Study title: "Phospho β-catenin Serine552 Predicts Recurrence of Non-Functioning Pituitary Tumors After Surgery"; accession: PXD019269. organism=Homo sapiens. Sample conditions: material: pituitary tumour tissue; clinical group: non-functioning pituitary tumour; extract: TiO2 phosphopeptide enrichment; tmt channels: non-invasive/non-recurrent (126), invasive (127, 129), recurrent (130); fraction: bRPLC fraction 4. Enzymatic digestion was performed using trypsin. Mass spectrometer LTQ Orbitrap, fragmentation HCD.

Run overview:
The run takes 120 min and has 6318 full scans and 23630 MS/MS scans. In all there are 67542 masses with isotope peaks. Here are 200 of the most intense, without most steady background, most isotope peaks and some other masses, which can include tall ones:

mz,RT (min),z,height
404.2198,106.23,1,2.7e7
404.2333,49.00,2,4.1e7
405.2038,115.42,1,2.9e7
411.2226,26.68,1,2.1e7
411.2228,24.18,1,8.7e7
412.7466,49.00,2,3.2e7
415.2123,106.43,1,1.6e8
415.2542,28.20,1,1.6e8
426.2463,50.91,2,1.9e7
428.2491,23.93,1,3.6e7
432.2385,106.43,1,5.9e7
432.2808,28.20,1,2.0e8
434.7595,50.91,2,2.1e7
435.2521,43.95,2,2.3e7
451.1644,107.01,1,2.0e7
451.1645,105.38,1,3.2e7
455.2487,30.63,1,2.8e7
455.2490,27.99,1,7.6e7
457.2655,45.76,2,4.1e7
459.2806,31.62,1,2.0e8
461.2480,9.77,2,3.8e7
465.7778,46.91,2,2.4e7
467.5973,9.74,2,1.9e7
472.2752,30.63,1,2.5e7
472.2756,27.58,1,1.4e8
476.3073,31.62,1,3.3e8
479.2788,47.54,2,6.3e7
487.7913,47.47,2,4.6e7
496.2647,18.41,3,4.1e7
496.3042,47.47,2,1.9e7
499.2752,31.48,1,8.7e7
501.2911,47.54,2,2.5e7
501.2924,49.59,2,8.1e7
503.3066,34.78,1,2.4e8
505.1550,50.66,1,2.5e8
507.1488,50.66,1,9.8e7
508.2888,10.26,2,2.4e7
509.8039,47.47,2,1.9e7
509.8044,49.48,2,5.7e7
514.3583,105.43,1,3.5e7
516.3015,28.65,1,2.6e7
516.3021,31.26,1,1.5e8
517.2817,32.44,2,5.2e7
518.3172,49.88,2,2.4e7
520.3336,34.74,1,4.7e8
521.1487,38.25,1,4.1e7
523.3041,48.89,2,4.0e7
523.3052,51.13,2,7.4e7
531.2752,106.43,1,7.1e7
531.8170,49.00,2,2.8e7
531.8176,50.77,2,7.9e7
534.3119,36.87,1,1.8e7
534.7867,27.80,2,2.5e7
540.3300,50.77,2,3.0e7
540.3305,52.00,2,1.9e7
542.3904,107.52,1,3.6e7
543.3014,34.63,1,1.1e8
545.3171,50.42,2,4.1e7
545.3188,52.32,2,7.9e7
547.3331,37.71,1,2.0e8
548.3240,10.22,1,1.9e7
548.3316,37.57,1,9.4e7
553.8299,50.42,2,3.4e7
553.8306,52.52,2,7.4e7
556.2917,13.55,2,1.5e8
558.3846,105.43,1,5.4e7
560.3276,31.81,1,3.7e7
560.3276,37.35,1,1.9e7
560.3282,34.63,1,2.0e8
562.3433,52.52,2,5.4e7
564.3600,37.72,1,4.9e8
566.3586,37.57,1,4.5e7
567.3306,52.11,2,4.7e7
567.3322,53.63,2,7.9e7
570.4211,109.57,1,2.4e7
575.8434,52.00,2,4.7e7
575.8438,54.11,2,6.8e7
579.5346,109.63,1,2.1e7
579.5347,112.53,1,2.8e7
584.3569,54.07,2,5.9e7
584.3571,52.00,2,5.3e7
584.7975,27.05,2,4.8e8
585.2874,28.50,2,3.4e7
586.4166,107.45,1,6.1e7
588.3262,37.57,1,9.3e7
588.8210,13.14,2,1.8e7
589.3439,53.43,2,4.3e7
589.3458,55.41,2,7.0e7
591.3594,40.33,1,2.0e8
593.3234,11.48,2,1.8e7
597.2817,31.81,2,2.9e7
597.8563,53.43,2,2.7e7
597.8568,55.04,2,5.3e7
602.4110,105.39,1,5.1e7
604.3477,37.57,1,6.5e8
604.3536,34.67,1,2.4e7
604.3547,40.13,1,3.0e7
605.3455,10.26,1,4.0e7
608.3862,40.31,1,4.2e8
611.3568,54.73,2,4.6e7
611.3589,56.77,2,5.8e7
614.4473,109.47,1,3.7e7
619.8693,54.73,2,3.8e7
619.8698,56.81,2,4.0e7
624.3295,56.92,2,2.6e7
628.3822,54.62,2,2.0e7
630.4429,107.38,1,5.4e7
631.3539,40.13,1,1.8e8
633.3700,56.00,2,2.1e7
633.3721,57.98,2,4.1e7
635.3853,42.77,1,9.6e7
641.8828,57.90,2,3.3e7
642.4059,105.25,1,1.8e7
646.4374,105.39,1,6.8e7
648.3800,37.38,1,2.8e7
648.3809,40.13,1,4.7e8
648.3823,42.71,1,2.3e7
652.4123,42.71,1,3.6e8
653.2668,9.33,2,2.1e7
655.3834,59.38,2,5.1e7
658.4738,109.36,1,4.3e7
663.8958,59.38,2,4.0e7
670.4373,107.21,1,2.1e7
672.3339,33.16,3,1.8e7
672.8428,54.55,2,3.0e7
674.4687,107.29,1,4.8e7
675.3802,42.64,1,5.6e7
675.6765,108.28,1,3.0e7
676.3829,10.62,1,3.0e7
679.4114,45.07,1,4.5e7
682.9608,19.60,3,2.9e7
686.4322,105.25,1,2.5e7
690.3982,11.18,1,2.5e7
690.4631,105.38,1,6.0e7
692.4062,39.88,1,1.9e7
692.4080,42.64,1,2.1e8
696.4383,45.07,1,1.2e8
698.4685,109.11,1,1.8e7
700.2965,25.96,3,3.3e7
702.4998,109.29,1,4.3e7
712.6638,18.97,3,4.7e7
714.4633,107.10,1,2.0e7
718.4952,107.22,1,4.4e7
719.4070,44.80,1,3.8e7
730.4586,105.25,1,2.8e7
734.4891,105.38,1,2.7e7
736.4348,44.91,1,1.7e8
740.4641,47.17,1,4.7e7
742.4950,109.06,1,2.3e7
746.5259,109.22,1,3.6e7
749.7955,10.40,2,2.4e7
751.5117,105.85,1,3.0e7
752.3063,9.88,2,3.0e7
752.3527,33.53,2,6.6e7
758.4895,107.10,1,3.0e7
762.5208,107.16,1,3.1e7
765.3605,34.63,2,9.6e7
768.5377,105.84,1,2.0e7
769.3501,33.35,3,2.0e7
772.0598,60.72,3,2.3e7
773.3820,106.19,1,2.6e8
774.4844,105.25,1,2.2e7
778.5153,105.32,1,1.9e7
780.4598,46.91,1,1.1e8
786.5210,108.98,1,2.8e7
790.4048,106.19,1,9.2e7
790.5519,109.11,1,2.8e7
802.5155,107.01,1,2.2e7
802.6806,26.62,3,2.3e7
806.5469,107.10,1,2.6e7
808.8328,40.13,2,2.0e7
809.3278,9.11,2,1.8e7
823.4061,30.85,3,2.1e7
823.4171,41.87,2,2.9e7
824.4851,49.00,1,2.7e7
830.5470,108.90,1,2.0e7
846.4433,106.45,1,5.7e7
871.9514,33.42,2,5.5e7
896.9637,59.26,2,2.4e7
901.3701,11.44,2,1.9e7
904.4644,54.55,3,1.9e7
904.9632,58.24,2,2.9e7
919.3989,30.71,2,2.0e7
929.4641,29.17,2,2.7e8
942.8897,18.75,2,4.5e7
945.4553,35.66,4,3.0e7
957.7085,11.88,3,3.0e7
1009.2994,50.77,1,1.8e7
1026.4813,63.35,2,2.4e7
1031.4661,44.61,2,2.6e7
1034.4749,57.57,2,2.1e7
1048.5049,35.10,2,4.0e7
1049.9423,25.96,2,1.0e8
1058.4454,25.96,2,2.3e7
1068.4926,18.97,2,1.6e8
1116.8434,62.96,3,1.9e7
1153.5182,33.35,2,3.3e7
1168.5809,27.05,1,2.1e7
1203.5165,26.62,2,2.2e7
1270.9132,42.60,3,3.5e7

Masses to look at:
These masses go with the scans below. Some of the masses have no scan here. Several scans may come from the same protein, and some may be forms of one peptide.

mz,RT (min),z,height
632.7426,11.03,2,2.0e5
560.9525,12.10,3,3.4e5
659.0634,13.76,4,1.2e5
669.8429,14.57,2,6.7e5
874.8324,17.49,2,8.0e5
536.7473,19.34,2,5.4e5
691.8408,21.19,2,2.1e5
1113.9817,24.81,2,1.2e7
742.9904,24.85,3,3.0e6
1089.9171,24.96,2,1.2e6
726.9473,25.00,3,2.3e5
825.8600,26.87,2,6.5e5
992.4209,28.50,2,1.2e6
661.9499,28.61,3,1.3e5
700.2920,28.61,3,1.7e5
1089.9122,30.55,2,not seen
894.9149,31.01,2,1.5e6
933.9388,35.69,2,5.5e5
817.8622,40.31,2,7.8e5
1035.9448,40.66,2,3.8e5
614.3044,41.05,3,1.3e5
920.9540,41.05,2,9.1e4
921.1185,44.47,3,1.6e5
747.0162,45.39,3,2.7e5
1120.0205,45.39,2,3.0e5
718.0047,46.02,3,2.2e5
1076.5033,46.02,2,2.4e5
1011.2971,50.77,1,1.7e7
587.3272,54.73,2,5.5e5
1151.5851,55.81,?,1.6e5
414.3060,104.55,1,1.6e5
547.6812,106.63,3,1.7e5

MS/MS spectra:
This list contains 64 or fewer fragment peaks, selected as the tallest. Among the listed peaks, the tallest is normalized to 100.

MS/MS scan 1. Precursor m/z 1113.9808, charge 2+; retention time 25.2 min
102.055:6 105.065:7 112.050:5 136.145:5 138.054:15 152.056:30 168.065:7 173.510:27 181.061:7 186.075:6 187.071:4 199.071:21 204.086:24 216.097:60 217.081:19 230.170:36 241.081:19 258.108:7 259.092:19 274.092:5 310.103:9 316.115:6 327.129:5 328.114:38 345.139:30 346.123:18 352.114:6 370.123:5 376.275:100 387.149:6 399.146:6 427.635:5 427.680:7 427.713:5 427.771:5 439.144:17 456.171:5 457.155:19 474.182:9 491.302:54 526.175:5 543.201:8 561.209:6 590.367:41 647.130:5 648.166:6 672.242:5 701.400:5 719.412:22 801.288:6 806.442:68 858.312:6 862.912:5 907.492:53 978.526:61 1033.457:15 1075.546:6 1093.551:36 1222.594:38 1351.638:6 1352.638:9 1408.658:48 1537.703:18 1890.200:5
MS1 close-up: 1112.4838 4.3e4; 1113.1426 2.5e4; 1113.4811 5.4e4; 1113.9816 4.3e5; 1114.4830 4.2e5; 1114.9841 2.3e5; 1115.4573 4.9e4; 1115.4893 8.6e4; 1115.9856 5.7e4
Peptide candidates:
1. SQEESEEGEEDATSEVDK(+229.16), 99%
Protein: Secretogranin-1 (CHGB, P05060)
Marked peaks: 376.28 y1+, 806.44 y5+, 978.53 y7+, 216.10 b2+, 491.30 y2+, 907.49 y6+, 1408.66 y11+, 590.37 y3+, 328.11 b3-NH3+, 1222.59 y9+, 1093.55 y8+, 230.17 cleaved tag, 345.14 b3+, 719.41 y4+, 199.07 b2-NH3+, 259.09 int EE, 217.08 int ES, 241.08 int EE-H2O, 457.16 b4-NH3+, 346.12 int EES, 1537.70 y12+, 1352.64 y10+ M+1, 474.18 b4+, 543.20 b5-H2O+, 258.11 int QE, 1351.64 y10+, 387.15 int QEE, 1075.55 y8-H2O+, 801.29 b7-H2O+, 561.21 b5+, 316.12 int EEG, 858.31 b8-H2O+, 102.06 E immonium, 672.24 b6-H2O+, 327.13 b3-H2O+, 701.40 y4-H2O+, 456.17 b4-H2O+, 187.07 int EG

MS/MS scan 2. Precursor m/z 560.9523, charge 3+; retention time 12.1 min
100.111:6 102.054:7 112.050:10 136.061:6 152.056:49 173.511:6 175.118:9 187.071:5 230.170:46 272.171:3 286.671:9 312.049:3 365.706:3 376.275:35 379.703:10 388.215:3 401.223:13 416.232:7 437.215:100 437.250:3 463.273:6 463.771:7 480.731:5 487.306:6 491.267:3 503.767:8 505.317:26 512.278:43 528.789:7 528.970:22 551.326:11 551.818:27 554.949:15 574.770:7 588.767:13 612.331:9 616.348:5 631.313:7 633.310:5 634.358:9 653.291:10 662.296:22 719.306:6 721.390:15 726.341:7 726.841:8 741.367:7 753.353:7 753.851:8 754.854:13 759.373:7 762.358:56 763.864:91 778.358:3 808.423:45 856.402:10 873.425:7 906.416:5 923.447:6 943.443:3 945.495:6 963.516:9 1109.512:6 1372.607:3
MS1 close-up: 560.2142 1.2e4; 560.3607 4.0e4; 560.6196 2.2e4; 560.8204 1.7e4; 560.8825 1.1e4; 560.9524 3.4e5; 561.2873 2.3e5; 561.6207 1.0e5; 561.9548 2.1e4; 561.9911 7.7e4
Peptide candidates:
1. (+229.16)-GERGEDSSEEK(+229.16), 99%
Protein: Secretogranin-1 (CHGB, P05060)
Marked peaks: 437.22 b6++, 230.17 cleaved tag, 808.42 y5+, 376.28 y1+, 505.32 y2+, 721.39 y4+, 554.95 precursor-H2O+++, 588.77 b9++, 379.70 b5++, 653.29 b10++, 856.40 b6-NH3+, 612.33 b4-NH3+, 634.36 y3+, 286.67 b3++, 102.05 E immonium, 416.23 b2+, 741.37 b5-NH3+, 873.43 b6+, 923.45 y6+, 487.31 y2-H2O+, 1109.51 y8+, 906.42 y6-NH3+, 616.35 y3-H2O+, 480.73 b7++, 633.31 y9++

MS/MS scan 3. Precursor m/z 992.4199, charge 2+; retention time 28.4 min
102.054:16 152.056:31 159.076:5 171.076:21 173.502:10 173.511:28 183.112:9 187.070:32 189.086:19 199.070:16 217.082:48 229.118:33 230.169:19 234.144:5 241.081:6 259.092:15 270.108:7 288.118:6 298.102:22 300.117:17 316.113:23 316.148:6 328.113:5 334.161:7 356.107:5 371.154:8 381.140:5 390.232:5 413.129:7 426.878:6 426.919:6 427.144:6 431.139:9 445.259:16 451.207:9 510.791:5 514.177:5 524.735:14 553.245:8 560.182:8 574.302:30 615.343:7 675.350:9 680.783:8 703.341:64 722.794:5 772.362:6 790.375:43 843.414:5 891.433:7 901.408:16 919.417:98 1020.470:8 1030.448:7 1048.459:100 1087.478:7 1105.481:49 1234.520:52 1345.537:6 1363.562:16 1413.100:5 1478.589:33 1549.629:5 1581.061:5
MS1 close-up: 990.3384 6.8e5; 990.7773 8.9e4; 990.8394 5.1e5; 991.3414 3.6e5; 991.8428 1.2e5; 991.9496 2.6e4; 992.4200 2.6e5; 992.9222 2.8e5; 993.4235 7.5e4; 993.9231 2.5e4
Peptide candidates:
1. (+229.16)-SQEESEEGEEDATSEV, 99%
Protein: Secretogranin-1 (CHGB, P05060)
Marked peaks: 1048.46 b7+, 919.42 b6+, 703.34 b4+, 1234.52 b9+, 1105.48 b8+, 217.08 int ES, 790.38 b5+, 229.12 y2-H2O+, 1478.59 b11+, 187.07 int EG, 574.30 b3+, 316.11 int EEG, 298.10 int EEG-H2O, 171.08 int TS-H2O, 230.17 cleaved tag, 189.09 int TS, 102.05 E immonium, 199.07 int ES-H2O, 445.26 b2+, 1363.56 b10+, 901.41 b6-H2O+, 259.09 int EE, 675.35 a4+, 431.14 int GEED, 1020.47 a7+, 1030.45 b7-H2O+, 270.11 int DAT-H2O, 1087.48 b8-H2O+, 334.16 y3+, 772.36 b5-H2O+, 316.15 y3-H2O+, 288.12 int DAT, 241.08 int EE-H2O, 1549.63 b12+, 159.08 int EG-CO

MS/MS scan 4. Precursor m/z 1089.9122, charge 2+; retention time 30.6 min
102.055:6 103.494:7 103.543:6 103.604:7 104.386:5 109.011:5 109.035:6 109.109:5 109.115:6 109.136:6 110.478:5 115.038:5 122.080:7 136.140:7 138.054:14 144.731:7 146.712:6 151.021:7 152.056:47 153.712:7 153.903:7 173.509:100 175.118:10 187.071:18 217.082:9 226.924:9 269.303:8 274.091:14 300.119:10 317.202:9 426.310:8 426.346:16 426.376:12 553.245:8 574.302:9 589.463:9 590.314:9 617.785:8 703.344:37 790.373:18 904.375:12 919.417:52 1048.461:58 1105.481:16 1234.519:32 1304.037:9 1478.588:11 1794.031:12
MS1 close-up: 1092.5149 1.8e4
Relative to scan 3, the neutral mass is about 194.98 Da heavier. The peaks in common include scan 3's b3+, b4+, b5+, b6+, b7+, b8+, b9+ and b11+.
Peptide candidates:
1. (+229.16)-SQEESEEGEEDATS(+79.97)EVD, 60%
2. (+229.16)-SQEESEEGEEDAT(+79.97)SEVD, 40%
Positional isomers that this scan does not fully resolve.
Protein: Secretogranin-1 (CHGB, P05060)
Marked peaks, assuming the first: 1048.46 b7+, 919.42 b6+, 703.34 b4+, 1234.52 b9+, 790.37 b5+, 1105.48 b8+, 1478.59 b11+, 317.20 b1+, 574.30 b3+, 102.06 E immonium

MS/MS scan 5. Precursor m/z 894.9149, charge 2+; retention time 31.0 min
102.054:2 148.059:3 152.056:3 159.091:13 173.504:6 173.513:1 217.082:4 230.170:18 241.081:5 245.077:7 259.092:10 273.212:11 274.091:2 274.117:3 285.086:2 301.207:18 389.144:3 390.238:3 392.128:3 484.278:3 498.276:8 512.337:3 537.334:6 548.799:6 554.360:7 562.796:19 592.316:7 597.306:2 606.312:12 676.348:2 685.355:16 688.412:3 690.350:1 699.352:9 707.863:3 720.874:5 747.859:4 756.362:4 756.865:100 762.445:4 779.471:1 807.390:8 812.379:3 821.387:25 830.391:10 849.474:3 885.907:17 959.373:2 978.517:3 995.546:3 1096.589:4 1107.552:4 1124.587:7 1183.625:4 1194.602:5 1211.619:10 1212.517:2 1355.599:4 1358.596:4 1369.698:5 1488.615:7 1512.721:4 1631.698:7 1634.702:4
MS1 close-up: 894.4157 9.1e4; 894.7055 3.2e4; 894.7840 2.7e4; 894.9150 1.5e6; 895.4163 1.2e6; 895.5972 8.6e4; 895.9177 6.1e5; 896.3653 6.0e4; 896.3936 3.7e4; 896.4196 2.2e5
Peptide candidates:
1. (+229.16)-APRPQSEESWDEE, 99%
Protein: Secretogranin-1 (CHGB, P05060)
Marked peaks: 756.87 b11++, 821.39 b12++, 562.80 b8++, 230.17 cleaved tag, 301.21 b1+, 885.91 precursor-H2O++, 159.09 W immonium, 606.31 b9++, 273.21 a1+, 259.09 y2-H2O+, 1211.62 b9+, 699.35 b10++, 498.28 b7++, 1488.62 y12+, 245.08 int DE, 554.36 b3+, 1124.59 b8+, 537.33 b3-NH3+, 1194.60 b9-NH3+, 1512.72 b11+, 1183.63 a9+, 217.08 int SE, 1096.59 a8+, 747.86 b11-H2O++, 1107.55 b8-NH3+, 762.45 b5-NH3+, 148.06 y1+, 389.14 int SWD, 978.52 b7-NH3+, 812.38 b12-H2O++, 849.47 b6-NH3+, 995.55 b7+, 274.12 int SW, 392.13 y3+, 597.31 b9-H2O++, 102.05 E immonium, 690.35 b10-H2O++, 779.47 b5+

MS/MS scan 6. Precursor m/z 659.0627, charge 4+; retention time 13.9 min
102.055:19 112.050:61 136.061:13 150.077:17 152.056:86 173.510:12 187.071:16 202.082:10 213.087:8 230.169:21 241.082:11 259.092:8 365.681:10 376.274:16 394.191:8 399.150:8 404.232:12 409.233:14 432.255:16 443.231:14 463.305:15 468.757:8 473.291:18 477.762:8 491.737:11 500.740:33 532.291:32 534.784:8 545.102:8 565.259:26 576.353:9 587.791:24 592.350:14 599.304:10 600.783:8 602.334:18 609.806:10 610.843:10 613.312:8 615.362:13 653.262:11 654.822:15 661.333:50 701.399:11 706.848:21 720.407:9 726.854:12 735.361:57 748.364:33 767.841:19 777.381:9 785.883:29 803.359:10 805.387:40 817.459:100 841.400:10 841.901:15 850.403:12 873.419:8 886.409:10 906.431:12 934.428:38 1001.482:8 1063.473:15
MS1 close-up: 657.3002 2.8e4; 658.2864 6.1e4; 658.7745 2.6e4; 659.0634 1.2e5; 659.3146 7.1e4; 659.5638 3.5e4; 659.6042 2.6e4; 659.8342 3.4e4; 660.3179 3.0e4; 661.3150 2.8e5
Peptide candidates:
1. (+229.16)-SSQESGEETGSQENHPQESK(+229.16), 99%
Protein: Secretogranin-1 (CHGB, P05060)
Marked peaks: 817.46 y5+, 735.36 y11++, 661.33 b4+, 805.39 b6+, 934.43 b7+, 748.36 b5+, 532.29 b3+, 785.88 y12++, 230.17 cleaved tag, 706.85 y10++, 102.06 E immonium, 187.07 int GE, 376.27 y1+, 654.82 y9-NH3++, 1063.47 b8+, 463.31 y2+, 841.90 y13-H2O++ M+1, 409.23 y5++, 592.35 y3+, 906.43 a7+, 850.40 y13++, 404.23 b2+, 726.85 y11-NH3++, 241.08 int EE-H2O, 599.30 y8++, 841.40 y13-H2O++, 720.41 y4+, 477.76 y6++, 468.76 y6-H2O++, 534.78 y7++, 259.09 int EE

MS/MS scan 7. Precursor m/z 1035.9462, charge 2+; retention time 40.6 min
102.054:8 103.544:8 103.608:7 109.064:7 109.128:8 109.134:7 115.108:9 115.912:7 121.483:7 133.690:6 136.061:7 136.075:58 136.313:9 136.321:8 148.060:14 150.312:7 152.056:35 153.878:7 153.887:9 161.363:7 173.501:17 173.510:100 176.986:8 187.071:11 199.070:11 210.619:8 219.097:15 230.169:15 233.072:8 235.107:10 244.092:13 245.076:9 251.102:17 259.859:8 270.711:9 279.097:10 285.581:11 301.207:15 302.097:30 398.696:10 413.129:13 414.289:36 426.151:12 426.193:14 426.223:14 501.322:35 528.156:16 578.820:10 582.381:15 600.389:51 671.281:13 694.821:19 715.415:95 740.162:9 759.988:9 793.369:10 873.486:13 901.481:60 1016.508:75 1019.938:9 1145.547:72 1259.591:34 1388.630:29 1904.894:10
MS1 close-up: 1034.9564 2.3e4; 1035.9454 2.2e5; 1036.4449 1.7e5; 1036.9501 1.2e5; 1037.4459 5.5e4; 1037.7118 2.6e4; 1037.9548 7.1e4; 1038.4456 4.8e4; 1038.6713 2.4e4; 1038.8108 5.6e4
Peptide candidates:
1. (+229.16)-ALSVDGEDENEGEDYAE, 99%
Protein: Eukaryotic translation initiation factor 4B (EIF4B, P23588)
Marked peaks: 715.42 b5+, 1016.51 b8+, 1145.55 b9+, 901.48 b7+, 136.08 Y immonium, 600.39 b4+, 414.29 b2+, 501.32 b3+, 1259.59 b10+, 302.10 int DGE, 1388.63 b11+, 251.10 int DY-CO, 230.17 cleaved tag, 582.38 b4-H2O+, 219.10 y2+, 301.21 b1+, 148.06 y1+, 873.49 a7+, 244.09 int EN, 187.07 int GE, 235.11 int YA, 279.10 int DY, 245.08 int ED, 102.05 E immonium

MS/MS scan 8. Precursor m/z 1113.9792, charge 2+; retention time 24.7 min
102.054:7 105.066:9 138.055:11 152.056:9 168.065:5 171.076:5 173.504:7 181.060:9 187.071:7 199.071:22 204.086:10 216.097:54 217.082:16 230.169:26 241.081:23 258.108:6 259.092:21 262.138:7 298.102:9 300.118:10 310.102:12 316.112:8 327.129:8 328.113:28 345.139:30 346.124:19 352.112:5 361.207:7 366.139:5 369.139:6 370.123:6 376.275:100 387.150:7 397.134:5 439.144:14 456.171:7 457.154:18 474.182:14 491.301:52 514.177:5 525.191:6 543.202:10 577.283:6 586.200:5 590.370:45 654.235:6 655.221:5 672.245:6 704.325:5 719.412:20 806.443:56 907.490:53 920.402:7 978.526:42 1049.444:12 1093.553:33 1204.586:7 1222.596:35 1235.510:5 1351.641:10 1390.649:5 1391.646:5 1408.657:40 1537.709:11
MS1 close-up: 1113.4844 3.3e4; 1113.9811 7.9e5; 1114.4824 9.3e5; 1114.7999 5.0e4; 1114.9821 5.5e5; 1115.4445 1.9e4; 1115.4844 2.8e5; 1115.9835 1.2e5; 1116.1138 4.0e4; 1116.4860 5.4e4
The same precursor as scan 1. Recurring here: scan 1's y5+, y6+, y7+, y8+, y9+, y10+, y11+ and y12+.
Peptide candidates:
1. SQEESEEGEEDATSEVDK(+229.16), 99%
Protein: Secretogranin-1 (CHGB, P05060)
Marked peaks: 376.28 y1+, 806.44 y5+, 216.10 b2+, 907.49 y6+, 491.30 y2+, 590.37 y3+, 978.53 y7+, 1408.66 y11+, 1222.60 y9+, 1093.55 y8+, 345.14 b3+, 328.11 b3-NH3+, 230.17 cleaved tag, 241.08 int EE-H2O, 199.07 b2-NH3+, 259.09 int EE, 719.41 y4+, 346.12 int EES, 457.15 b4-NH3+, 217.08 int ES, 474.18 b4+, 1537.71 y12+, 543.20 b5-H2O+, 1351.64 y10+, 298.10 int EEG-H2O, 327.13 b3-H2O+, 316.11 int EEG, 387.15 int QEE, 102.05 E immonium, 456.17 b4-H2O+, 187.07 int EG, 1204.59 y9-H2O+, 672.25 b6-H2O+, 258.11 int QE, 369.14 int QEE-H2O, 1391.65 y11-H2O+ M+1, 1390.65 y11-H2O+

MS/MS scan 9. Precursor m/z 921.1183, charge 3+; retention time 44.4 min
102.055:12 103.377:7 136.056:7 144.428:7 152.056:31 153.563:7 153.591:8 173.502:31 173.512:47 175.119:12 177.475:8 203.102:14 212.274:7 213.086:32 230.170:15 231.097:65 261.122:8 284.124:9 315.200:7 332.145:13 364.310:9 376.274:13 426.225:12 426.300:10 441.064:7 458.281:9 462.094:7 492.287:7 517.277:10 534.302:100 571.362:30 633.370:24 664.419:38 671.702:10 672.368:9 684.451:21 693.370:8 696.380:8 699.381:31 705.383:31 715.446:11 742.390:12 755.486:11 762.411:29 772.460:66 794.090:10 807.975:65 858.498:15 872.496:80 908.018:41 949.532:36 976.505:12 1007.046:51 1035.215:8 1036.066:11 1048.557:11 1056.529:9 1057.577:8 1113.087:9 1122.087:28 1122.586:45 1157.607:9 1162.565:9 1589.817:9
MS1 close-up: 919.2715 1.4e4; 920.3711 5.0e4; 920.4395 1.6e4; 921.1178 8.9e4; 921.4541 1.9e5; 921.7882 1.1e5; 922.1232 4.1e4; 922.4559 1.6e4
Peptide candidates:
1. (+229.16)-EVLLASQK(+229.16)TDAEAT(+79.97)DTEATET, 95%
Protein: Small ribosomal subunit protein bS16m (MRPS16, Q9Y3D3)
Marked peaks: 872.50 b12++, 772.46 b10++, 807.98 b11++, 231.10 y2-H2O+, 1007.05 b15-H3PO4++, 1122.59 b17-H3PO4++ M+1, 908.02 b13++, 664.42 b8++, 949.53 b14-H3PO4++, 571.36 b3+, 1122.09 b17-H3PO4++, 684.45 b4+, 230.17 cleaved tag, 332.15 y3-H2O+, 102.06 y1-H2O+, 755.49 b5+, 458.28 b2+, 1162.57 b17-NH3++, 1157.61 b18-H3PO4++, 1057.58 b16-H3PO4++

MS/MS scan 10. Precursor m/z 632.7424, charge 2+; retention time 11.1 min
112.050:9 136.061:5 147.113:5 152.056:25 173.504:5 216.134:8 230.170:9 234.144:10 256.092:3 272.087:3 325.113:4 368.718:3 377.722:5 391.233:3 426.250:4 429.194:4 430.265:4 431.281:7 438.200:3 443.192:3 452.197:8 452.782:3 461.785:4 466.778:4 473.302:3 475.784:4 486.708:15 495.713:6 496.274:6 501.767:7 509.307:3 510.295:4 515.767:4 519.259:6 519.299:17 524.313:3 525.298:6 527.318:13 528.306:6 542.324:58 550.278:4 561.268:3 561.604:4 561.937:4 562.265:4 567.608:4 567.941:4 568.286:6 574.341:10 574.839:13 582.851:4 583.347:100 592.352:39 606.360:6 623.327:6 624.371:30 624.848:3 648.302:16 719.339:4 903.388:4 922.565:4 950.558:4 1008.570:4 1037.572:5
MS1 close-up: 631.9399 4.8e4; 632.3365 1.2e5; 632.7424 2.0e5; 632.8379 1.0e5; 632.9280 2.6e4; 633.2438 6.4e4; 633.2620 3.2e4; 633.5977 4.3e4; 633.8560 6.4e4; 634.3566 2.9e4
Peptide candidates:
1. (+229.16)-DSSEAS(+79.97)DSAS, 80%
2. (+229.16)-DSSEASDS(+79.97)AS, 10%
Positional isomers that this scan does not fully resolve.
Protein: N-alpha-acetyltransferase 10 (NAA10, P41227)
Marked peaks, assuming the first: 648.30 b4+, 230.17 cleaved tag, 519.26 b3+, 719.34 b5+, 903.39 b7-H3PO4+

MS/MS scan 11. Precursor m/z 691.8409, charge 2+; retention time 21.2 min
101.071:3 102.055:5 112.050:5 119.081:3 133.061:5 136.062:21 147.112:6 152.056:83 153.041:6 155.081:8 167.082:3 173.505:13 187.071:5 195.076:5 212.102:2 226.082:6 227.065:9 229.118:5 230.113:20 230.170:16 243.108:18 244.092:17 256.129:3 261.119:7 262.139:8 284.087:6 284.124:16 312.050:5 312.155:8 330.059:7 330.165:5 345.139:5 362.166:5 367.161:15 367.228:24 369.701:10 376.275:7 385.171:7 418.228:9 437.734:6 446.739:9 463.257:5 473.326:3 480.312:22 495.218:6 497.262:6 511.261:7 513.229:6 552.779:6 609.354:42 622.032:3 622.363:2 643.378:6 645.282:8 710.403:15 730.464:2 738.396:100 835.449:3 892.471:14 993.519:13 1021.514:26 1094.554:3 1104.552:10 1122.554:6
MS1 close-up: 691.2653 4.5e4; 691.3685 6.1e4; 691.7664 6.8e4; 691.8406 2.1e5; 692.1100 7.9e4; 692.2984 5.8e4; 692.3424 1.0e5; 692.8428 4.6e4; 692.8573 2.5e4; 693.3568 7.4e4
Peptide candidates:
1. (+229.16)-HLEEPGETQN, 99%
Protein: Secretogranin-1 (CHGB, P05060)
Marked peaks: 738.40 b4+, 609.35 b3+, 1021.51 b7+, 367.23 b1+, 480.31 b2+, 230.11 int TQ, 243.11 y2-H2O+, 244.09 y2-NH3+, 230.17 cleaved tag, 284.12 int EPG, 710.40 a4+, 892.47 b6+, 993.52 a7+, 1104.55 b8-H2O+, 446.74 b6++, 418.23 b5++, 645.28 y6+, 155.08 int PG, 385.17 int PGET, 511.26 b7++, 261.12 y2+, 1122.55 b8+, 437.73 b6-H2O++, 552.78 b8-H2O++, 513.23 int PGETQ, 345.14 y3-NH3+, 102.06 E immonium, 133.06 y1+, 187.07 int GE, 362.17 y3+, 835.45 b5+, 101.07 Q immonium, 212.10 int TQ-H2O

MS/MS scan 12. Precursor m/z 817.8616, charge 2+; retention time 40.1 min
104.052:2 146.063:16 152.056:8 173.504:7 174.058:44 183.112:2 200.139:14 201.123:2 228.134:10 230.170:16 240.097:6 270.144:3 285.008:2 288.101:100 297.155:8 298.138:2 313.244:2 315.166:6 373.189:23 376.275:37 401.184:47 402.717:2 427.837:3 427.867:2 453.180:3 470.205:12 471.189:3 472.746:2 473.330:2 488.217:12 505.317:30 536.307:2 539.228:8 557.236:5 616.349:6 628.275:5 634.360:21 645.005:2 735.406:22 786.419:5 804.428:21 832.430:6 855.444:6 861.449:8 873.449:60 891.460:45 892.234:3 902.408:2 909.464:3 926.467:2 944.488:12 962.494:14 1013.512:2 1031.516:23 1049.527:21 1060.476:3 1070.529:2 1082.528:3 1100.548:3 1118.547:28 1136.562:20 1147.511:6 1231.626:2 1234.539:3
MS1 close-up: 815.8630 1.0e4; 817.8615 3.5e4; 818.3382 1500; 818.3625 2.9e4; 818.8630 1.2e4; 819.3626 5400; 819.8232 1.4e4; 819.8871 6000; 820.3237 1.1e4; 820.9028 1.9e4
Peptide candidates:
1. (+42.01)-MNLSSASS(+79.97)TEEK(+229.16), 98%
Protein: Nucleoplasmin-2 (NPM2, Q86SE8)
Marked peaks: 288.10 b2+, 401.18 b3+, 891.46 y6-H3PO4+, 174.06 b1+, 376.28 y1+, 505.32 y2+, 373.19 a3+, 735.41 y4+, 1049.53 y8-H3PO4+, 804.43 y5-H3PO4+, 634.36 y3+, 1136.56 y9-H3PO4+, 230.17 cleaved tag, 146.06 a1+, 200.14 int NL-CO, 962.49 y7-H3PO4+, 470.21 b4-H2O+, 488.22 b4+, 228.13 int NL, 297.16 int NLS-H2O, 1147.51 y8+, 616.35 y3-H2O+, 315.17 int NLS, 628.28 b6-H2O+, 557.24 b5-H2O+, 1234.54 y9+, 471.19 b4-NH3+, 1060.48 y7+, 104.05 M immonium, 902.41 y5+, 201.12 int LS, 183.11 int LS-H2O

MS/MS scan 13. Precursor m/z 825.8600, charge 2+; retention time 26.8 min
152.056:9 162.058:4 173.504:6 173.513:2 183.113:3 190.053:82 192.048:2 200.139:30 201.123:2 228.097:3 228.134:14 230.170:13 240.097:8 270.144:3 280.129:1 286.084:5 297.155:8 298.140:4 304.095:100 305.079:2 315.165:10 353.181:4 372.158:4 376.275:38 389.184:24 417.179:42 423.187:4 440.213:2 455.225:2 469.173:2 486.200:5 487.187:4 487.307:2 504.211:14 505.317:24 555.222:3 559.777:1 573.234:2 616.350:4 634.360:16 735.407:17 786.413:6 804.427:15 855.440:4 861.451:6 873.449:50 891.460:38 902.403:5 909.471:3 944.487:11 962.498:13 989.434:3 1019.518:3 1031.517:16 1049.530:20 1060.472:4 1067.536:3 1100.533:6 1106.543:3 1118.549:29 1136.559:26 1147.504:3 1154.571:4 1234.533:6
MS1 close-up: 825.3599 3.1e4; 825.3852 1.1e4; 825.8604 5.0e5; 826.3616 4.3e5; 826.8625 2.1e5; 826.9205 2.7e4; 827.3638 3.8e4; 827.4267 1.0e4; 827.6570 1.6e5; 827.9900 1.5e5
Relative to scan 12, this peptide measures about 16.00 Da heavier. Shared peaks include that scan's y1+, y2+, y3+, y4+, y5+, y7+, y8+ and y9+. Moved by the same mass: scan 12's b1+ to 190.05, b2+ to 304.10, b3+ to 417.18, b4+ to 504.21.
Peptide candidates:
1. (+42.01)-M(+15.99)NLSSASS(+79.97)TEEK(+229.16), 98%
Protein: Nucleoplasmin-2 (NPM2, Q86SE8)
Marked peaks: 304.10 b2+, 190.05 b1+, 417.18 b3+, 891.46 y6-H3PO4+, 376.28 y1+, 200.14 int NL-CO, 1136.56 y9-H3PO4+, 505.32 y2+, 389.18 a3+, 1049.53 y8-H3PO4+, 735.41 y4+, 634.36 y3+, 804.43 y5-H3PO4+, 504.21 b4+, 228.13 int NL, 962.50 y7-H3PO4+, 230.17 cleaved tag, 315.17 int NLS, 240.10 b2-CH4SO+, 297.16 int NLS-H2O, 1234.53 y9+, 486.20 b4-H2O+, 902.40 y5+, 286.08 b2-H2O+, 353.18 b3-CH4SO+, 616.35 y3-H2O+, 487.19 b4-NH3+, 1060.47 y7+, 162.06 a1+, 989.43 y6+, 1147.50 y8+, 183.11 int LS-H2O, 573.23 b5-H2O+, 487.31 y2-H2O+, 201.12 int LS, 440.21 b4-CH4SO+

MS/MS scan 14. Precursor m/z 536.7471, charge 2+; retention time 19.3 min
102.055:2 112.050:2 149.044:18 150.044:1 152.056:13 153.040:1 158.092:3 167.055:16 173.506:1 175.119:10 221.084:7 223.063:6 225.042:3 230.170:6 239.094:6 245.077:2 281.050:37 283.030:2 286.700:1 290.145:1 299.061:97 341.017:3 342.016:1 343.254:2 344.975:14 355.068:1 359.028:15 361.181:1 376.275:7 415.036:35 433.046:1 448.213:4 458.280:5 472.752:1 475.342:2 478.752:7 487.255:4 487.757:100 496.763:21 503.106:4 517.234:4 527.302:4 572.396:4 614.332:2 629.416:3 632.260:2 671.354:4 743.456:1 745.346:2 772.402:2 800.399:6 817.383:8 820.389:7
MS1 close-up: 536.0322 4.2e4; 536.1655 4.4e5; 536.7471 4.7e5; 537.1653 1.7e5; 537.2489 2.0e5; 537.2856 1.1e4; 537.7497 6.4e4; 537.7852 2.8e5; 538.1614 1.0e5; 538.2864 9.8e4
Peptide candidates:
1. (+229.16)-LDS(+79.97)SGER, 98%
Protein: E3 ubiquitin-protein ligase HECTD1 (HECTD1, Q9ULT8)
Marked peaks: 487.76 precursor-H3PO4++, 175.12 y1+, 800.40 b6-H3PO4+, 230.17 cleaved tag, 458.28 b2+, 448.21 y4+, 527.30 b3-H3PO4+, 517.23 y5-H3PO4+, 671.35 b5-H3PO4+, 158.09 y1-NH3+, 632.26 y6-H3PO4+, 614.33 b4-H3PO4+, 343.25 b1+, 102.06 E immonium, 361.18 y3+

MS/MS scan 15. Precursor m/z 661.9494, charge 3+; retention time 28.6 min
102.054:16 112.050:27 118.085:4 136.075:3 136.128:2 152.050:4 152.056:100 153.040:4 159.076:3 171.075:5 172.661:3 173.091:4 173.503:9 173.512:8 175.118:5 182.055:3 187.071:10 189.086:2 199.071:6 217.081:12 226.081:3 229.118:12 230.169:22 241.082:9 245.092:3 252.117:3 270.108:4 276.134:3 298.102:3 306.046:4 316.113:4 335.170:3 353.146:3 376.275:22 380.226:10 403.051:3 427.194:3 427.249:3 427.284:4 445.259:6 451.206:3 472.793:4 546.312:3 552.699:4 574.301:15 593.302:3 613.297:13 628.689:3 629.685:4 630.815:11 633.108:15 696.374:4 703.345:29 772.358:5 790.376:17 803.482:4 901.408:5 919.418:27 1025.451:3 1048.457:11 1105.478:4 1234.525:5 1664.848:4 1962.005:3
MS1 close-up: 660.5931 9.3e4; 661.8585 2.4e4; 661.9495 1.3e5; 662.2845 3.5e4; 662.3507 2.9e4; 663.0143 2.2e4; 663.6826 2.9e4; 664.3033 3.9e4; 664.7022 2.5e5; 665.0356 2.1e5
The same neutral mass as scan 3, in a different charge state and at about the same time. Recurring here: that scan's b2+, b3+, b4+, b5+, b6+, b7+, b8+ and b9+.
Peptide candidates:
1. (+229.16)-SQEESEEGEEDATSEV, 99%
Protein: Secretogranin-1 (CHGB, P05060)
Marked peaks: 703.35 b4+, 919.42 b6+, 230.17 cleaved tag, 790.38 b5+, 102.05 E immonium, 574.30 b3+, 229.12 y2-H2O+, 1048.46 b7+, 445.26 b2+, 1234.53 b9+, 901.41 b6-H2O+, 772.36 b5-H2O+, 118.09 y1+, 1105.48 b8+, 316.11 int EEG, 298.10 int EEG-H2O, 427.25 b2-H2O+, 546.31 a3+

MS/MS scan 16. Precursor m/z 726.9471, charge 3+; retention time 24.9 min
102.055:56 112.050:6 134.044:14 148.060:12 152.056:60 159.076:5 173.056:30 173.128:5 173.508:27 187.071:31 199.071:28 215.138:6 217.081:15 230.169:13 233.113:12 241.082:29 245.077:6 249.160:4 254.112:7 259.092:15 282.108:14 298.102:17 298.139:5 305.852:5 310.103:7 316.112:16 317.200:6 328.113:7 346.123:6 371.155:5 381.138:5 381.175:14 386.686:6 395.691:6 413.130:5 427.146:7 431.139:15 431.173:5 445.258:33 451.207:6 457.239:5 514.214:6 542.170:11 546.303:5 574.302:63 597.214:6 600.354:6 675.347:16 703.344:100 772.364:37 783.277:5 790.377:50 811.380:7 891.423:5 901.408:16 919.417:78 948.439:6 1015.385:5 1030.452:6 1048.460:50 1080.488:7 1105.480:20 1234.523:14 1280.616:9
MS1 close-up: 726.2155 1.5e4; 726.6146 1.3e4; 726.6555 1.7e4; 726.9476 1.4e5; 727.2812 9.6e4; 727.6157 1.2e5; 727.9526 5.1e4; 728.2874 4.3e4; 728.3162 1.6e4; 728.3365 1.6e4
Against scan 15, this peptide measures about 194.99 Da heavier. Recurring here: scan 15's b2+, b3+, b4+, b5+, b6+, b7+, b8+ and b9+.
Peptide candidates:
1. (+229.16)-SQEESEEGEEDATS(+79.97)EVD, 75%
2. (+229.16)-SQEESEEGEEDAT(+79.97)SEVD, 25%
Positional isomers that this scan does not fully resolve.
Protein: Secretogranin-1 (CHGB, P05060)
Marked peaks, assuming the first: 703.34 b4+, 919.42 b6+, 574.30 b3+, 102.06 E immonium, 790.38 b5+, 1048.46 b7+, 772.36 b5-H2O+, 445.26 b2+, 187.07 int EG, 241.08 int EE-H2O, 199.07 int ES-H2O, 1105.48 b8+, 298.10 int EEG-H2O, 316.11 int EEG, 901.41 b6-H2O+, 675.35 a4+, 217.08 int ES, 431.14 int GEED, 259.09 int EE, 1234.52 b9+, 134.04 y1+, 230.17 cleaved tag, 233.11 y2+, 328.11 int EES-H2O, 317.20 b1+, 1030.45 b7-H2O+, 346.12 int EES, 245.08 int ED, 546.30 a3+, 431.17 y4-H3PO4+, 891.42 a6+, 159.08 int EG-CO

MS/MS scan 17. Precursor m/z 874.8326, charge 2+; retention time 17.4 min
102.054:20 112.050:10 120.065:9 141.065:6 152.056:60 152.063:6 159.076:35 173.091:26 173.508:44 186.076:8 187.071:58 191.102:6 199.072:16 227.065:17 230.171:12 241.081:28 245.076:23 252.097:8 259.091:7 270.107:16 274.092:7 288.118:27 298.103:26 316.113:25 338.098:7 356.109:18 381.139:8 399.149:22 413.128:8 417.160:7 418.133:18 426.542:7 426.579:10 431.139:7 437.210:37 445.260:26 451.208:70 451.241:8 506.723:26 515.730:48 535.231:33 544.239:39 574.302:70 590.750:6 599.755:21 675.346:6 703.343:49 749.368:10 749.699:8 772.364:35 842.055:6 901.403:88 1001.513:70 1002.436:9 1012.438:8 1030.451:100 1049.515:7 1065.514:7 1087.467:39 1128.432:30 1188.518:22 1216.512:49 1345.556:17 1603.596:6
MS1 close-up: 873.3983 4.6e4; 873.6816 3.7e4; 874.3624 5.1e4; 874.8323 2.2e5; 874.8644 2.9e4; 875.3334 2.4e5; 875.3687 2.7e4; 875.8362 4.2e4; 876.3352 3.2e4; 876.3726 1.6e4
Relative to scan 3, the neutral mass is about 235.17 Da lighter. Shared peaks include scan 3's b2+, b3+ and b4+.
Peptide candidates:
1. (+229.16)-SQEES(+79.97)EEGEEDAT, 99%
Protein: Secretogranin-1 (CHGB, P05060)
Marked peaks: 1030.45 b7-H3PO4+, 901.40 b6-H3PO4+, 574.30 b3+, 1216.51 b9-H3PO4+, 703.34 b4+, 1087.47 b8-H3PO4+, 772.36 b5-H3PO4+, 1128.43 b7+, 288.12 y3-H2O+, 298.10 int EEG-H2O, 173.09 y2-H2O+, 445.26 b2+, 316.11 int EEG, 102.05 y1-H2O+, 1345.56 b10-H3PO4+, 230.17 cleaved tag, 120.07 y1+, 417.16 y4-H2O+, 431.14 int GEED, 191.10 y2+, 675.35 a4+

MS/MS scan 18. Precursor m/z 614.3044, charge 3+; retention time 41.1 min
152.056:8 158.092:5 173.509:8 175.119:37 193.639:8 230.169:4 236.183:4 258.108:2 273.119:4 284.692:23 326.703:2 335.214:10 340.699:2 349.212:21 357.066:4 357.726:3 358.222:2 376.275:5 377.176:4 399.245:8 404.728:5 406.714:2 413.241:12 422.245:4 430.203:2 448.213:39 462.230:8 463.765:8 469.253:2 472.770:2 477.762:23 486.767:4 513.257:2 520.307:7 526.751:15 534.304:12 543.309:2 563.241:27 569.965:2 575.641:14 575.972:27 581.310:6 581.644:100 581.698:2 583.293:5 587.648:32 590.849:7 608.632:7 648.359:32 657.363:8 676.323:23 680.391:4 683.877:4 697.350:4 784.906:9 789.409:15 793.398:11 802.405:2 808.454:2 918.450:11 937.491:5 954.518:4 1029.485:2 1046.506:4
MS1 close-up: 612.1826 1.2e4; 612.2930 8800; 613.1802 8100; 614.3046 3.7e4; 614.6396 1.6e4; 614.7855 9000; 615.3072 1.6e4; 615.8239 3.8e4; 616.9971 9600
Peptide candidates:
1. (+229.16)-RLS(+79.97)EQELLDASDR, 99%
Protein: Myosin-13 (MYH13, Q9UKX3)
Marked peaks: 581.64 precursor-H3PO4+++, 448.21 y4+, 175.12 y1+, 648.36 b9-H3PO4++, 563.24 y5+, 676.32 y6+, 284.69 b3-H3PO4++, 477.76 b6-H3PO4++, 349.21 b4-H3PO4++, 526.75 b6++, 789.41 y7+, 413.24 b5-H3PO4++, 534.30 b7-H3PO4++, 918.45 y8+, 784.91 b12-H3PO4++, 193.64 b1++, 462.23 b5++, 608.63 precursor-NH3+++, 590.85 b8-H3PO4++, 158.09 y1-NH3+, 583.29 b7++, 230.17 cleaved tag, 273.12 y2-NH3+, 1046.51 y9+, 954.52 b6-H3PO4+, 697.35 b9++, 683.88 b10-H3PO4++, 377.18 y3+, 430.20 y4-H2O+, 258.11 int EQ, 1029.49 y9-NH3+

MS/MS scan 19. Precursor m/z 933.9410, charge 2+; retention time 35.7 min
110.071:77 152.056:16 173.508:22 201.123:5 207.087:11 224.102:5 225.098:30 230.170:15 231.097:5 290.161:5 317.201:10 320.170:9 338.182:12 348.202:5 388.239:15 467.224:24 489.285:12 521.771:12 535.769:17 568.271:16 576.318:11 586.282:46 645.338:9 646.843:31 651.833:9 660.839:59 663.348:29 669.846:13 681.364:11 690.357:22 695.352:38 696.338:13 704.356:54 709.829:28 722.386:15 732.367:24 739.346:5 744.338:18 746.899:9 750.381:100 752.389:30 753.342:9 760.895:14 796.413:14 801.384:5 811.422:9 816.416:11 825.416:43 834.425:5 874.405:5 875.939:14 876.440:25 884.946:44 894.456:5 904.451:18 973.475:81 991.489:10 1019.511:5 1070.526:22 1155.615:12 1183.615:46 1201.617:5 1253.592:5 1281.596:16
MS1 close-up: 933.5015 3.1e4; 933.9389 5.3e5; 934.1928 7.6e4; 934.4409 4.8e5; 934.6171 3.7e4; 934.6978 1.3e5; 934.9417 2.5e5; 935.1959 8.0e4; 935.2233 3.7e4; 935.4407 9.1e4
Peptide candidates:
1. (+229.16)-SATSSSPGS(+79.97)PLHSLET, 50%
2. (+229.16)-SATSSSPGS(+79.97)PIHSLET, 50%
These differ only by I and L, which have the same mass.
Protein: Plasma membrane calcium-transporting ATPase 1 (ATP2B1, P20020) (or a close relative)
Marked peaks, assuming the first: 750.38 b6+, 973.48 b9-H3PO4+, 110.07 H immonium, 660.84 b12-H3PO4++, 704.36 b13-H3PO4++, 586.28 y5+, 1183.62 b11-H3PO4+, 884.95 precursor-H3PO4++, 825.42 b15-H3PO4++, 225.10 int HS, 663.35 b5+, 709.83 b12++, 732.37 b6-H2O+, 467.22 int HSLE, 1070.53 b10-H3PO4+, 904.45 b8+, 744.34 b13-H2O++, 1281.60 b11+, 568.27 y5-H2O+, 230.17 cleaved tag, 388.24 b2+, 722.39 a6+, 760.90 b14-H3PO4++, 796.41 y7+, 489.29 b3+, 338.18 int LHS, 576.32 b4+, 207.09 int HS-H2O, 317.20 b1+, 645.34 b5-H2O+, 753.34 b13++, 320.17 int LHS-H2O, 874.41 b15++, 1253.59 a11+, 231.10 y2-H2O+, 348.20 int PLH, 1019.51 y10-H3PO4+, 201.12 int SL

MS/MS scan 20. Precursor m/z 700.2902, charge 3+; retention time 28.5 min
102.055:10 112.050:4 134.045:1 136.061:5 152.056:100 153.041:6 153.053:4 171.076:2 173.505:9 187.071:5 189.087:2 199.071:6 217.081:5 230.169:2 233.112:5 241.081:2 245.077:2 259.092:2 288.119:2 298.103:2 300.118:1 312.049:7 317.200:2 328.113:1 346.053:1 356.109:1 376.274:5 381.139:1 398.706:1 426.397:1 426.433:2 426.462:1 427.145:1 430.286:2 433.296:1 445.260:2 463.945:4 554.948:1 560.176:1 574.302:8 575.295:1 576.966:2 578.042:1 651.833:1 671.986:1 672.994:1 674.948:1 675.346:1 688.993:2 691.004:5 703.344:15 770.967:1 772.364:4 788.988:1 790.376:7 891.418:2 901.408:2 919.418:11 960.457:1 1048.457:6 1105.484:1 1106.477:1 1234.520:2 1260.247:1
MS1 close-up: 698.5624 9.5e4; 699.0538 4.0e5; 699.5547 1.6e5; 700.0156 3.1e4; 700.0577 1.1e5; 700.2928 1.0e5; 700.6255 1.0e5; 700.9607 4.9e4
Relative to scan 15, this peptide measures about 115.02 Da heavier. The two peak together, so the shorter may have broken off the longer in the ion source. Shared peaks include that scan's b2+, b3+, b4+, b5+, b6+, b7+, b8+ and b9+. Shifted by that mass: that scan's y1+ to 233.11 (y2+ here).
Peptide candidates:
1. (+229.16)-SQEESEEGEEDATSEVD, 99%
Protein: Secretogranin-1 (CHGB, P05060)
Marked peaks: 703.34 b4+, 919.42 b6+, 102.06 E immonium, 574.30 b3+, 790.38 b5+, 1048.46 b7+, 233.11 y2+, 772.36 b5-H2O+, 230.17 cleaved tag, 445.26 b2+, 317.20 b1+, 1234.52 b9+, 901.41 b6-H2O+, 891.42 a6+, 288.12 int DAT, 1106.48 b8+ M+1, 134.05 y1+, 1105.48 b8+, 675.35 a4+

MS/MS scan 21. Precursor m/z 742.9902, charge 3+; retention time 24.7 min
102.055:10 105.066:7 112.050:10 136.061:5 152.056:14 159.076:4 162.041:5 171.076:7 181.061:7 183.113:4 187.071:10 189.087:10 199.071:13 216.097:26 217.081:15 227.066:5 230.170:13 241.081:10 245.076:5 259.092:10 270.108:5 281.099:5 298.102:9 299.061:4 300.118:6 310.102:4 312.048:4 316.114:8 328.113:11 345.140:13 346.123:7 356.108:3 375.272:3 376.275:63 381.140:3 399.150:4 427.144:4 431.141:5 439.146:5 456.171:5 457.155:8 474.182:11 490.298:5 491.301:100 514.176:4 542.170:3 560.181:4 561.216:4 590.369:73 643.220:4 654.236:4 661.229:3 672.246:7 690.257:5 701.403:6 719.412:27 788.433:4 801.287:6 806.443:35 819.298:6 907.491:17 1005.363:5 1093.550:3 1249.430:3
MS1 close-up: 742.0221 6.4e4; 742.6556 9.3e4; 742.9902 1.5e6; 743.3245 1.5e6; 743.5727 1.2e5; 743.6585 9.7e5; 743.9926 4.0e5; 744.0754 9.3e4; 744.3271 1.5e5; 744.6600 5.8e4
The same neutral mass as scan 1, at another charge and at about the same time. The peaks in common include that scan's b5+, y1+, y2+, y3+, y4+, y5+, y6+ and y8+.
Peptide candidates:
1. SQEESEEGEEDATSEVDK(+229.16), 99%
Protein: Secretogranin-1 (CHGB, P05060)
Marked peaks: 491.30 y2+, 590.37 y3+, 376.28 y1+, 806.44 y5+, 719.41 y4+, 216.10 b2+, 907.49 y6+, 217.08 int ES, 199.07 b2-NH3+, 345.14 b3+, 230.17 cleaved tag, 474.18 b4+, 328.11 b3-NH3+, 259.09 int EE, 189.09 int TS, 187.07 int EG, 102.06 E immonium, 241.08 int EE-H2O, 298.10 int EEG-H2O, 316.11 int EEG, 457.16 b4-NH3+, 171.08 int TS-H2O, 346.12 int EES, 672.25 b6-H2O+, 819.30 b7+, 801.29 b7-H2O+, 701.40 y4-H2O+, 245.08 int ED, 431.14 int GEED, 690.26 b6+, 456.17 b4-H2O+, 1005.36 b9+, 227.07 int ED-H2O, 788.43 y5-H2O+, 159.08 int EG-CO, 561.22 b5+, 1249.43 b11+, 1093.55 y8+

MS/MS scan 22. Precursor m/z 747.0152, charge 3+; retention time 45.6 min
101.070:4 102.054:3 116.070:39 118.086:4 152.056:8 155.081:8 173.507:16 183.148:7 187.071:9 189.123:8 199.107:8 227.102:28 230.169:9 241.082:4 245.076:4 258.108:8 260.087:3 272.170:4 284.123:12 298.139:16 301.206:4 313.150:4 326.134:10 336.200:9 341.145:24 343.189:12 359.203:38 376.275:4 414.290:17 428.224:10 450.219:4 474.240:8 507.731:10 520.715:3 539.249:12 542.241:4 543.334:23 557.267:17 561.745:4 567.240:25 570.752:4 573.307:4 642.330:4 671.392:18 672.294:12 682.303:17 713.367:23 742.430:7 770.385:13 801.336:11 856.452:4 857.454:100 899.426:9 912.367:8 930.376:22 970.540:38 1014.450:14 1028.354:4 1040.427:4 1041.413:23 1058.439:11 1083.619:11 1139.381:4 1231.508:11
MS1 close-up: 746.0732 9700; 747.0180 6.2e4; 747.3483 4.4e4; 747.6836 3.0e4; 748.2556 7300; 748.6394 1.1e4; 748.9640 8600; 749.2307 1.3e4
Peptide candidates:
1. (+229.16)-AIEQADLLQEEDES(+79.97)PRS, 99%
Protein: AP-1 complex subunit sigma-1A (AP1S1, P61966)
Marked peaks: 857.45 b6+, 359.20 y3+, 970.54 b7+, 543.33 b3+, 930.38 y8-H3PO4+, 671.39 b4+, 557.27 y5-H3PO4+, 414.29 b2+, 672.29 y6-H3PO4+, 1083.62 b8+, 801.34 y7-H3PO4+, 1058.44 y9-H3PO4+, 428.22 y4-H3PO4+, 187.07 int AD, 230.17 cleaved tag, 258.11 int EQ, 742.43 b5+, 101.07 Q immonium, 1139.38 y9-NH3+, 245.08 int ED, 1028.35 y8+, 301.21 b1+, 102.05 E immonium

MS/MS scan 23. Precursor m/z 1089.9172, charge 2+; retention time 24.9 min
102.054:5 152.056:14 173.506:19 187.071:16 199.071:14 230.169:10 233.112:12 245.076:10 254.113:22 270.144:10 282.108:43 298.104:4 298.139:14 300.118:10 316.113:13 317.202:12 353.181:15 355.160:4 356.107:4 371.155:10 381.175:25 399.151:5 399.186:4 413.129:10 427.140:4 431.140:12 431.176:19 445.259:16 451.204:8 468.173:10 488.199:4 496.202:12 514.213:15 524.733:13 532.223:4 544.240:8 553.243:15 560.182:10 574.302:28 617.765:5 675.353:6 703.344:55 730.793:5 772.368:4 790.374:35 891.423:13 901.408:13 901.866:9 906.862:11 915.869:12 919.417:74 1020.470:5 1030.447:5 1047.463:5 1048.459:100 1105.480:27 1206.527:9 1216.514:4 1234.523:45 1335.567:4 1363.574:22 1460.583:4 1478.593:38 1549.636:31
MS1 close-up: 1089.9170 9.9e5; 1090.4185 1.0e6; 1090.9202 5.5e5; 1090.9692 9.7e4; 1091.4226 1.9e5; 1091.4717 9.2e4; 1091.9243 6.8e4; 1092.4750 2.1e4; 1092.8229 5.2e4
Against scan 20, the neutral mass is about 79.97 Da heavier. The peaks in common include that scan's b3+, b4+, b5+, b6+, b7+, b8+, b9+ and y2+.
Peptide candidates:
1. (+229.16)-SQEESEEGEEDATS(+79.97)EVD, 90%
2. (+229.16)-SQEESEEGEEDAT(+79.97)SEVD, 10%
Positional isomers that this scan does not fully resolve.
Protein: Secretogranin-1 (CHGB, P05060)
Marked peaks, assuming the first: 1048.46 b7+, 919.42 b6+, 703.34 b4+, 1234.52 b9+, 1478.59 b11+, 790.37 b5+, 1549.64 b12+, 574.30 b3+, 1105.48 b8+, 1363.57 b10+, 431.18 y4-H3PO4+, 187.07 int EG, 445.26 b2+, 316.11 int EEG, 901.41 b6-H2O+, 891.42 a6+, 233.11 y2+, 317.20 b1+, 431.14 int GEED, 230.17 cleaved tag, 245.08 int ED, 1206.53 a9+, 675.35 a4+, 1020.47 a7+, 102.05 E immonium, 1030.45 b7-H2O+, 298.10 int EEG-H2O, 532.22 y5-H3PO4+, 1335.57 a10+, 1460.58 b11-H2O+, 772.37 b5-H2O+, 1216.51 b9-H2O+

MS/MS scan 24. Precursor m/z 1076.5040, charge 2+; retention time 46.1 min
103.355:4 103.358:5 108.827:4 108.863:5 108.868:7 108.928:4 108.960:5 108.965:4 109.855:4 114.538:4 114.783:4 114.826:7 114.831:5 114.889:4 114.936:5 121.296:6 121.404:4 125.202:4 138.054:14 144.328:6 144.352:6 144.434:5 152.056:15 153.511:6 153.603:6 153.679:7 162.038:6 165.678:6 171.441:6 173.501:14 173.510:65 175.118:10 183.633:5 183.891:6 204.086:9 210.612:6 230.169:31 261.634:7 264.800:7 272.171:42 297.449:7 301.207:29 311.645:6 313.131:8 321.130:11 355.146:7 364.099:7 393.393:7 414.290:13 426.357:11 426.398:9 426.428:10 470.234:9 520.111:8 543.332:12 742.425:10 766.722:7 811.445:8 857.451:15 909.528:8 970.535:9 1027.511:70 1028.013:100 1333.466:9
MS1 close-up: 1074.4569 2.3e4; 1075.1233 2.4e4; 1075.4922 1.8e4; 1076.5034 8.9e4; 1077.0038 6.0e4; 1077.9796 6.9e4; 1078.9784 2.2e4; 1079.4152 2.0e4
Compared with scan 22, the neutral mass is about 87.03 Da lighter. The peaks in common include scan 22's b1+, b2+, b3+, b5+, b6+ and b7+. Shifted by that mass: scan 22's y3+ to 272.17 (y2+ here).
Peptide candidates:
1. (+229.16)-AIEQADLLQEEDES(+79.97)PR, 99%
Protein: AP-1 complex subunit sigma-1A (AP1S1, P61966)
Marked peaks: 1028.01 precursor-H3PO4++ M+1, 1027.51 precursor-H3PO4++, 272.17 y2+, 230.17 cleaved tag, 301.21 b1+, 857.45 b6+, 414.29 b2+, 543.33 b3+, 742.43 b5+, 175.12 y1+, 970.54 b7+, 470.23 y4-H3PO4+

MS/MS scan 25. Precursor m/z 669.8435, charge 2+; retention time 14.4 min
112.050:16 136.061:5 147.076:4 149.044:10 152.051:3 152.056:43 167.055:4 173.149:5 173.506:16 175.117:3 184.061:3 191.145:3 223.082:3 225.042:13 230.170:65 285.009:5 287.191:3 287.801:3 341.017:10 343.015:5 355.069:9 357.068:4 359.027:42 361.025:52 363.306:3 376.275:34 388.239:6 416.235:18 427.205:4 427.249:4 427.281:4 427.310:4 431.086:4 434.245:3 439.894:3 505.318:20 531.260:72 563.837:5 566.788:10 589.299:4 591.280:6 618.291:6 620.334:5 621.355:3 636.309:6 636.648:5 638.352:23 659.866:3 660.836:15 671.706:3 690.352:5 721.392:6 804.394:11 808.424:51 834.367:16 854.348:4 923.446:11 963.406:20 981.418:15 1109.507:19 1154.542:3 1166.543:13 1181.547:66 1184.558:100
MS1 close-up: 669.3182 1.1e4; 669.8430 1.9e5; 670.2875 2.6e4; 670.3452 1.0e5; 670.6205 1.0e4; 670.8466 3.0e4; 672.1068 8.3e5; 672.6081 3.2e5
Against scan 2, this peptide measures about 342.16 Da lighter. Recurring here: scan 2's b2+, y1+, y2+, y4+, y5+ and y6+. Shifted by that mass: that scan's b6+ to 531.26 (b3+ here).
Peptide candidates:
1. (+229.16)-GEDSSEEK(+229.16), 99%
Protein: Secretogranin-1 (CHGB, P05060)
Marked peaks: 531.26 b3+, 230.17 cleaved tag, 808.42 y5+, 376.28 y1+, 505.32 y2+, 963.41 b7+, 416.24 b2+, 834.37 b6+, 660.84 precursor-H2O++, 923.45 y6+, 618.29 b4+, 388.24 a2+, 721.39 y4+, 287.19 b1+

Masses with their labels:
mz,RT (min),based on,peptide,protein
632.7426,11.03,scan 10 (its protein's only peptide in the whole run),(+229.16)-DSSEAS(+79.97)DSAS (site uncertain),NAA10 (rests on one peptide)
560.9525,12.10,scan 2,(+229.16)-GERGEDSSEEK(+229.16),CHGB
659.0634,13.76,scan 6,(+229.16)-SSQESGEETGSQENHPQESK(+229.16),CHGB
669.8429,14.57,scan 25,(+229.16)-GEDSSEEK(+229.16),CHGB
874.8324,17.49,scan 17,(+229.16)-SQEES(+79.97)EEGEEDAT,CHGB
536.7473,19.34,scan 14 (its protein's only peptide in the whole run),(+229.16)-LDS(+79.97)SGER,HECTD1 (rests on one peptide)
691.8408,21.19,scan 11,(+229.16)-HLEEPGETQN,CHGB
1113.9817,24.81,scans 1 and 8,SQEESEEGEEDATSEVDK(+229.16),CHGB
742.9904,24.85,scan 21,SQEESEEGEEDATSEVDK(+229.16),CHGB
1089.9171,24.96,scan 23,(+229.16)-SQEESEEGEEDATS(+79.97)EVD (site uncertain),CHGB
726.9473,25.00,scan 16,(+229.16)-SQEESEEGEEDATS(+79.97)EVD (site uncertain),CHGB
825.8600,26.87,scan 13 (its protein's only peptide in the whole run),(+42.01)-M(+15.99)NLSSASS(+79.97)TEEK(+229.16),NPM2 (rests on one peptide)
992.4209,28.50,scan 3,(+229.16)-SQEESEEGEEDATSEV,CHGB
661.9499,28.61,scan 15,(+229.16)-SQEESEEGEEDATSEV,CHGB
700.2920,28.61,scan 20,(+229.16)-SQEESEEGEEDATSEVD,CHGB
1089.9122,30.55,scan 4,(+229.16)-SQEESEEGEEDATS(+79.97)EVD (site uncertain),CHGB
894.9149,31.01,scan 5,(+229.16)-APRPQSEESWDEE,CHGB
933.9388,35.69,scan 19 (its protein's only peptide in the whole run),(+229.16)-SATSSSPGS(+79.97)PLHSLET (I or L uncertain),ATP2B1 (or a close relative) (rests on one peptide)
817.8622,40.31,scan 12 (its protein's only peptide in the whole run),(+42.01)-MNLSSASS(+79.97)TEEK(+229.16),NPM2 (rests on one peptide)
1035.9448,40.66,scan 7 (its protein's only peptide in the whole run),(+229.16)-ALSVDGEDENEGEDYAE,EIF4B (rests on one peptide)
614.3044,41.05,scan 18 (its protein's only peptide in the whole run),(+229.16)-RLS(+79.97)EQELLDASDR,MYH13 (rests on one peptide)
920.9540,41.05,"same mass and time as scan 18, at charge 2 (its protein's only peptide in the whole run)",(+229.16)-RLS(+79.97)EQELLDASDR,MYH13 (rests on one peptide)
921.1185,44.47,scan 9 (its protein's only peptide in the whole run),(+229.16)-EVLLASQK(+229.16)TDAEAT(+79.97)DTEATET,MRPS16 (rests on one peptide)
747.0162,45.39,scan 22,(+229.16)-AIEQADLLQEEDES(+79.97)PRS,AP1S1
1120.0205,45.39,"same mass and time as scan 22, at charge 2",(+229.16)-AIEQADLLQEEDES(+79.97)PRS,AP1S1
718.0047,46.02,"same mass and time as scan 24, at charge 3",(+229.16)-AIEQADLLQEEDES(+79.97)PR,AP1S1
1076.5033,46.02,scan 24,(+229.16)-AIEQADLLQEEDES(+79.97)PR,AP1S1
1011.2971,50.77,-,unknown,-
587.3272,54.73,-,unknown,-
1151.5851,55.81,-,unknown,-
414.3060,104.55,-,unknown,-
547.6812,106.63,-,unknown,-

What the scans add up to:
- Scans 1, 2, 3, 4, 5, 6, 8, 11, 15, 16, 17, 20, 21, 23 and 25: 9 peptides of Secretogranin-1 (CHGB, P05060). These scans cover residues 176-196, 235-254, 259-276 and 372-384 of its 677 residues.
- Scans 22 and 24: 2 peptides of AP-1 complex subunit sigma-1A (AP1S1, P61966). These scans cover residues 134-150 of its 158 residues.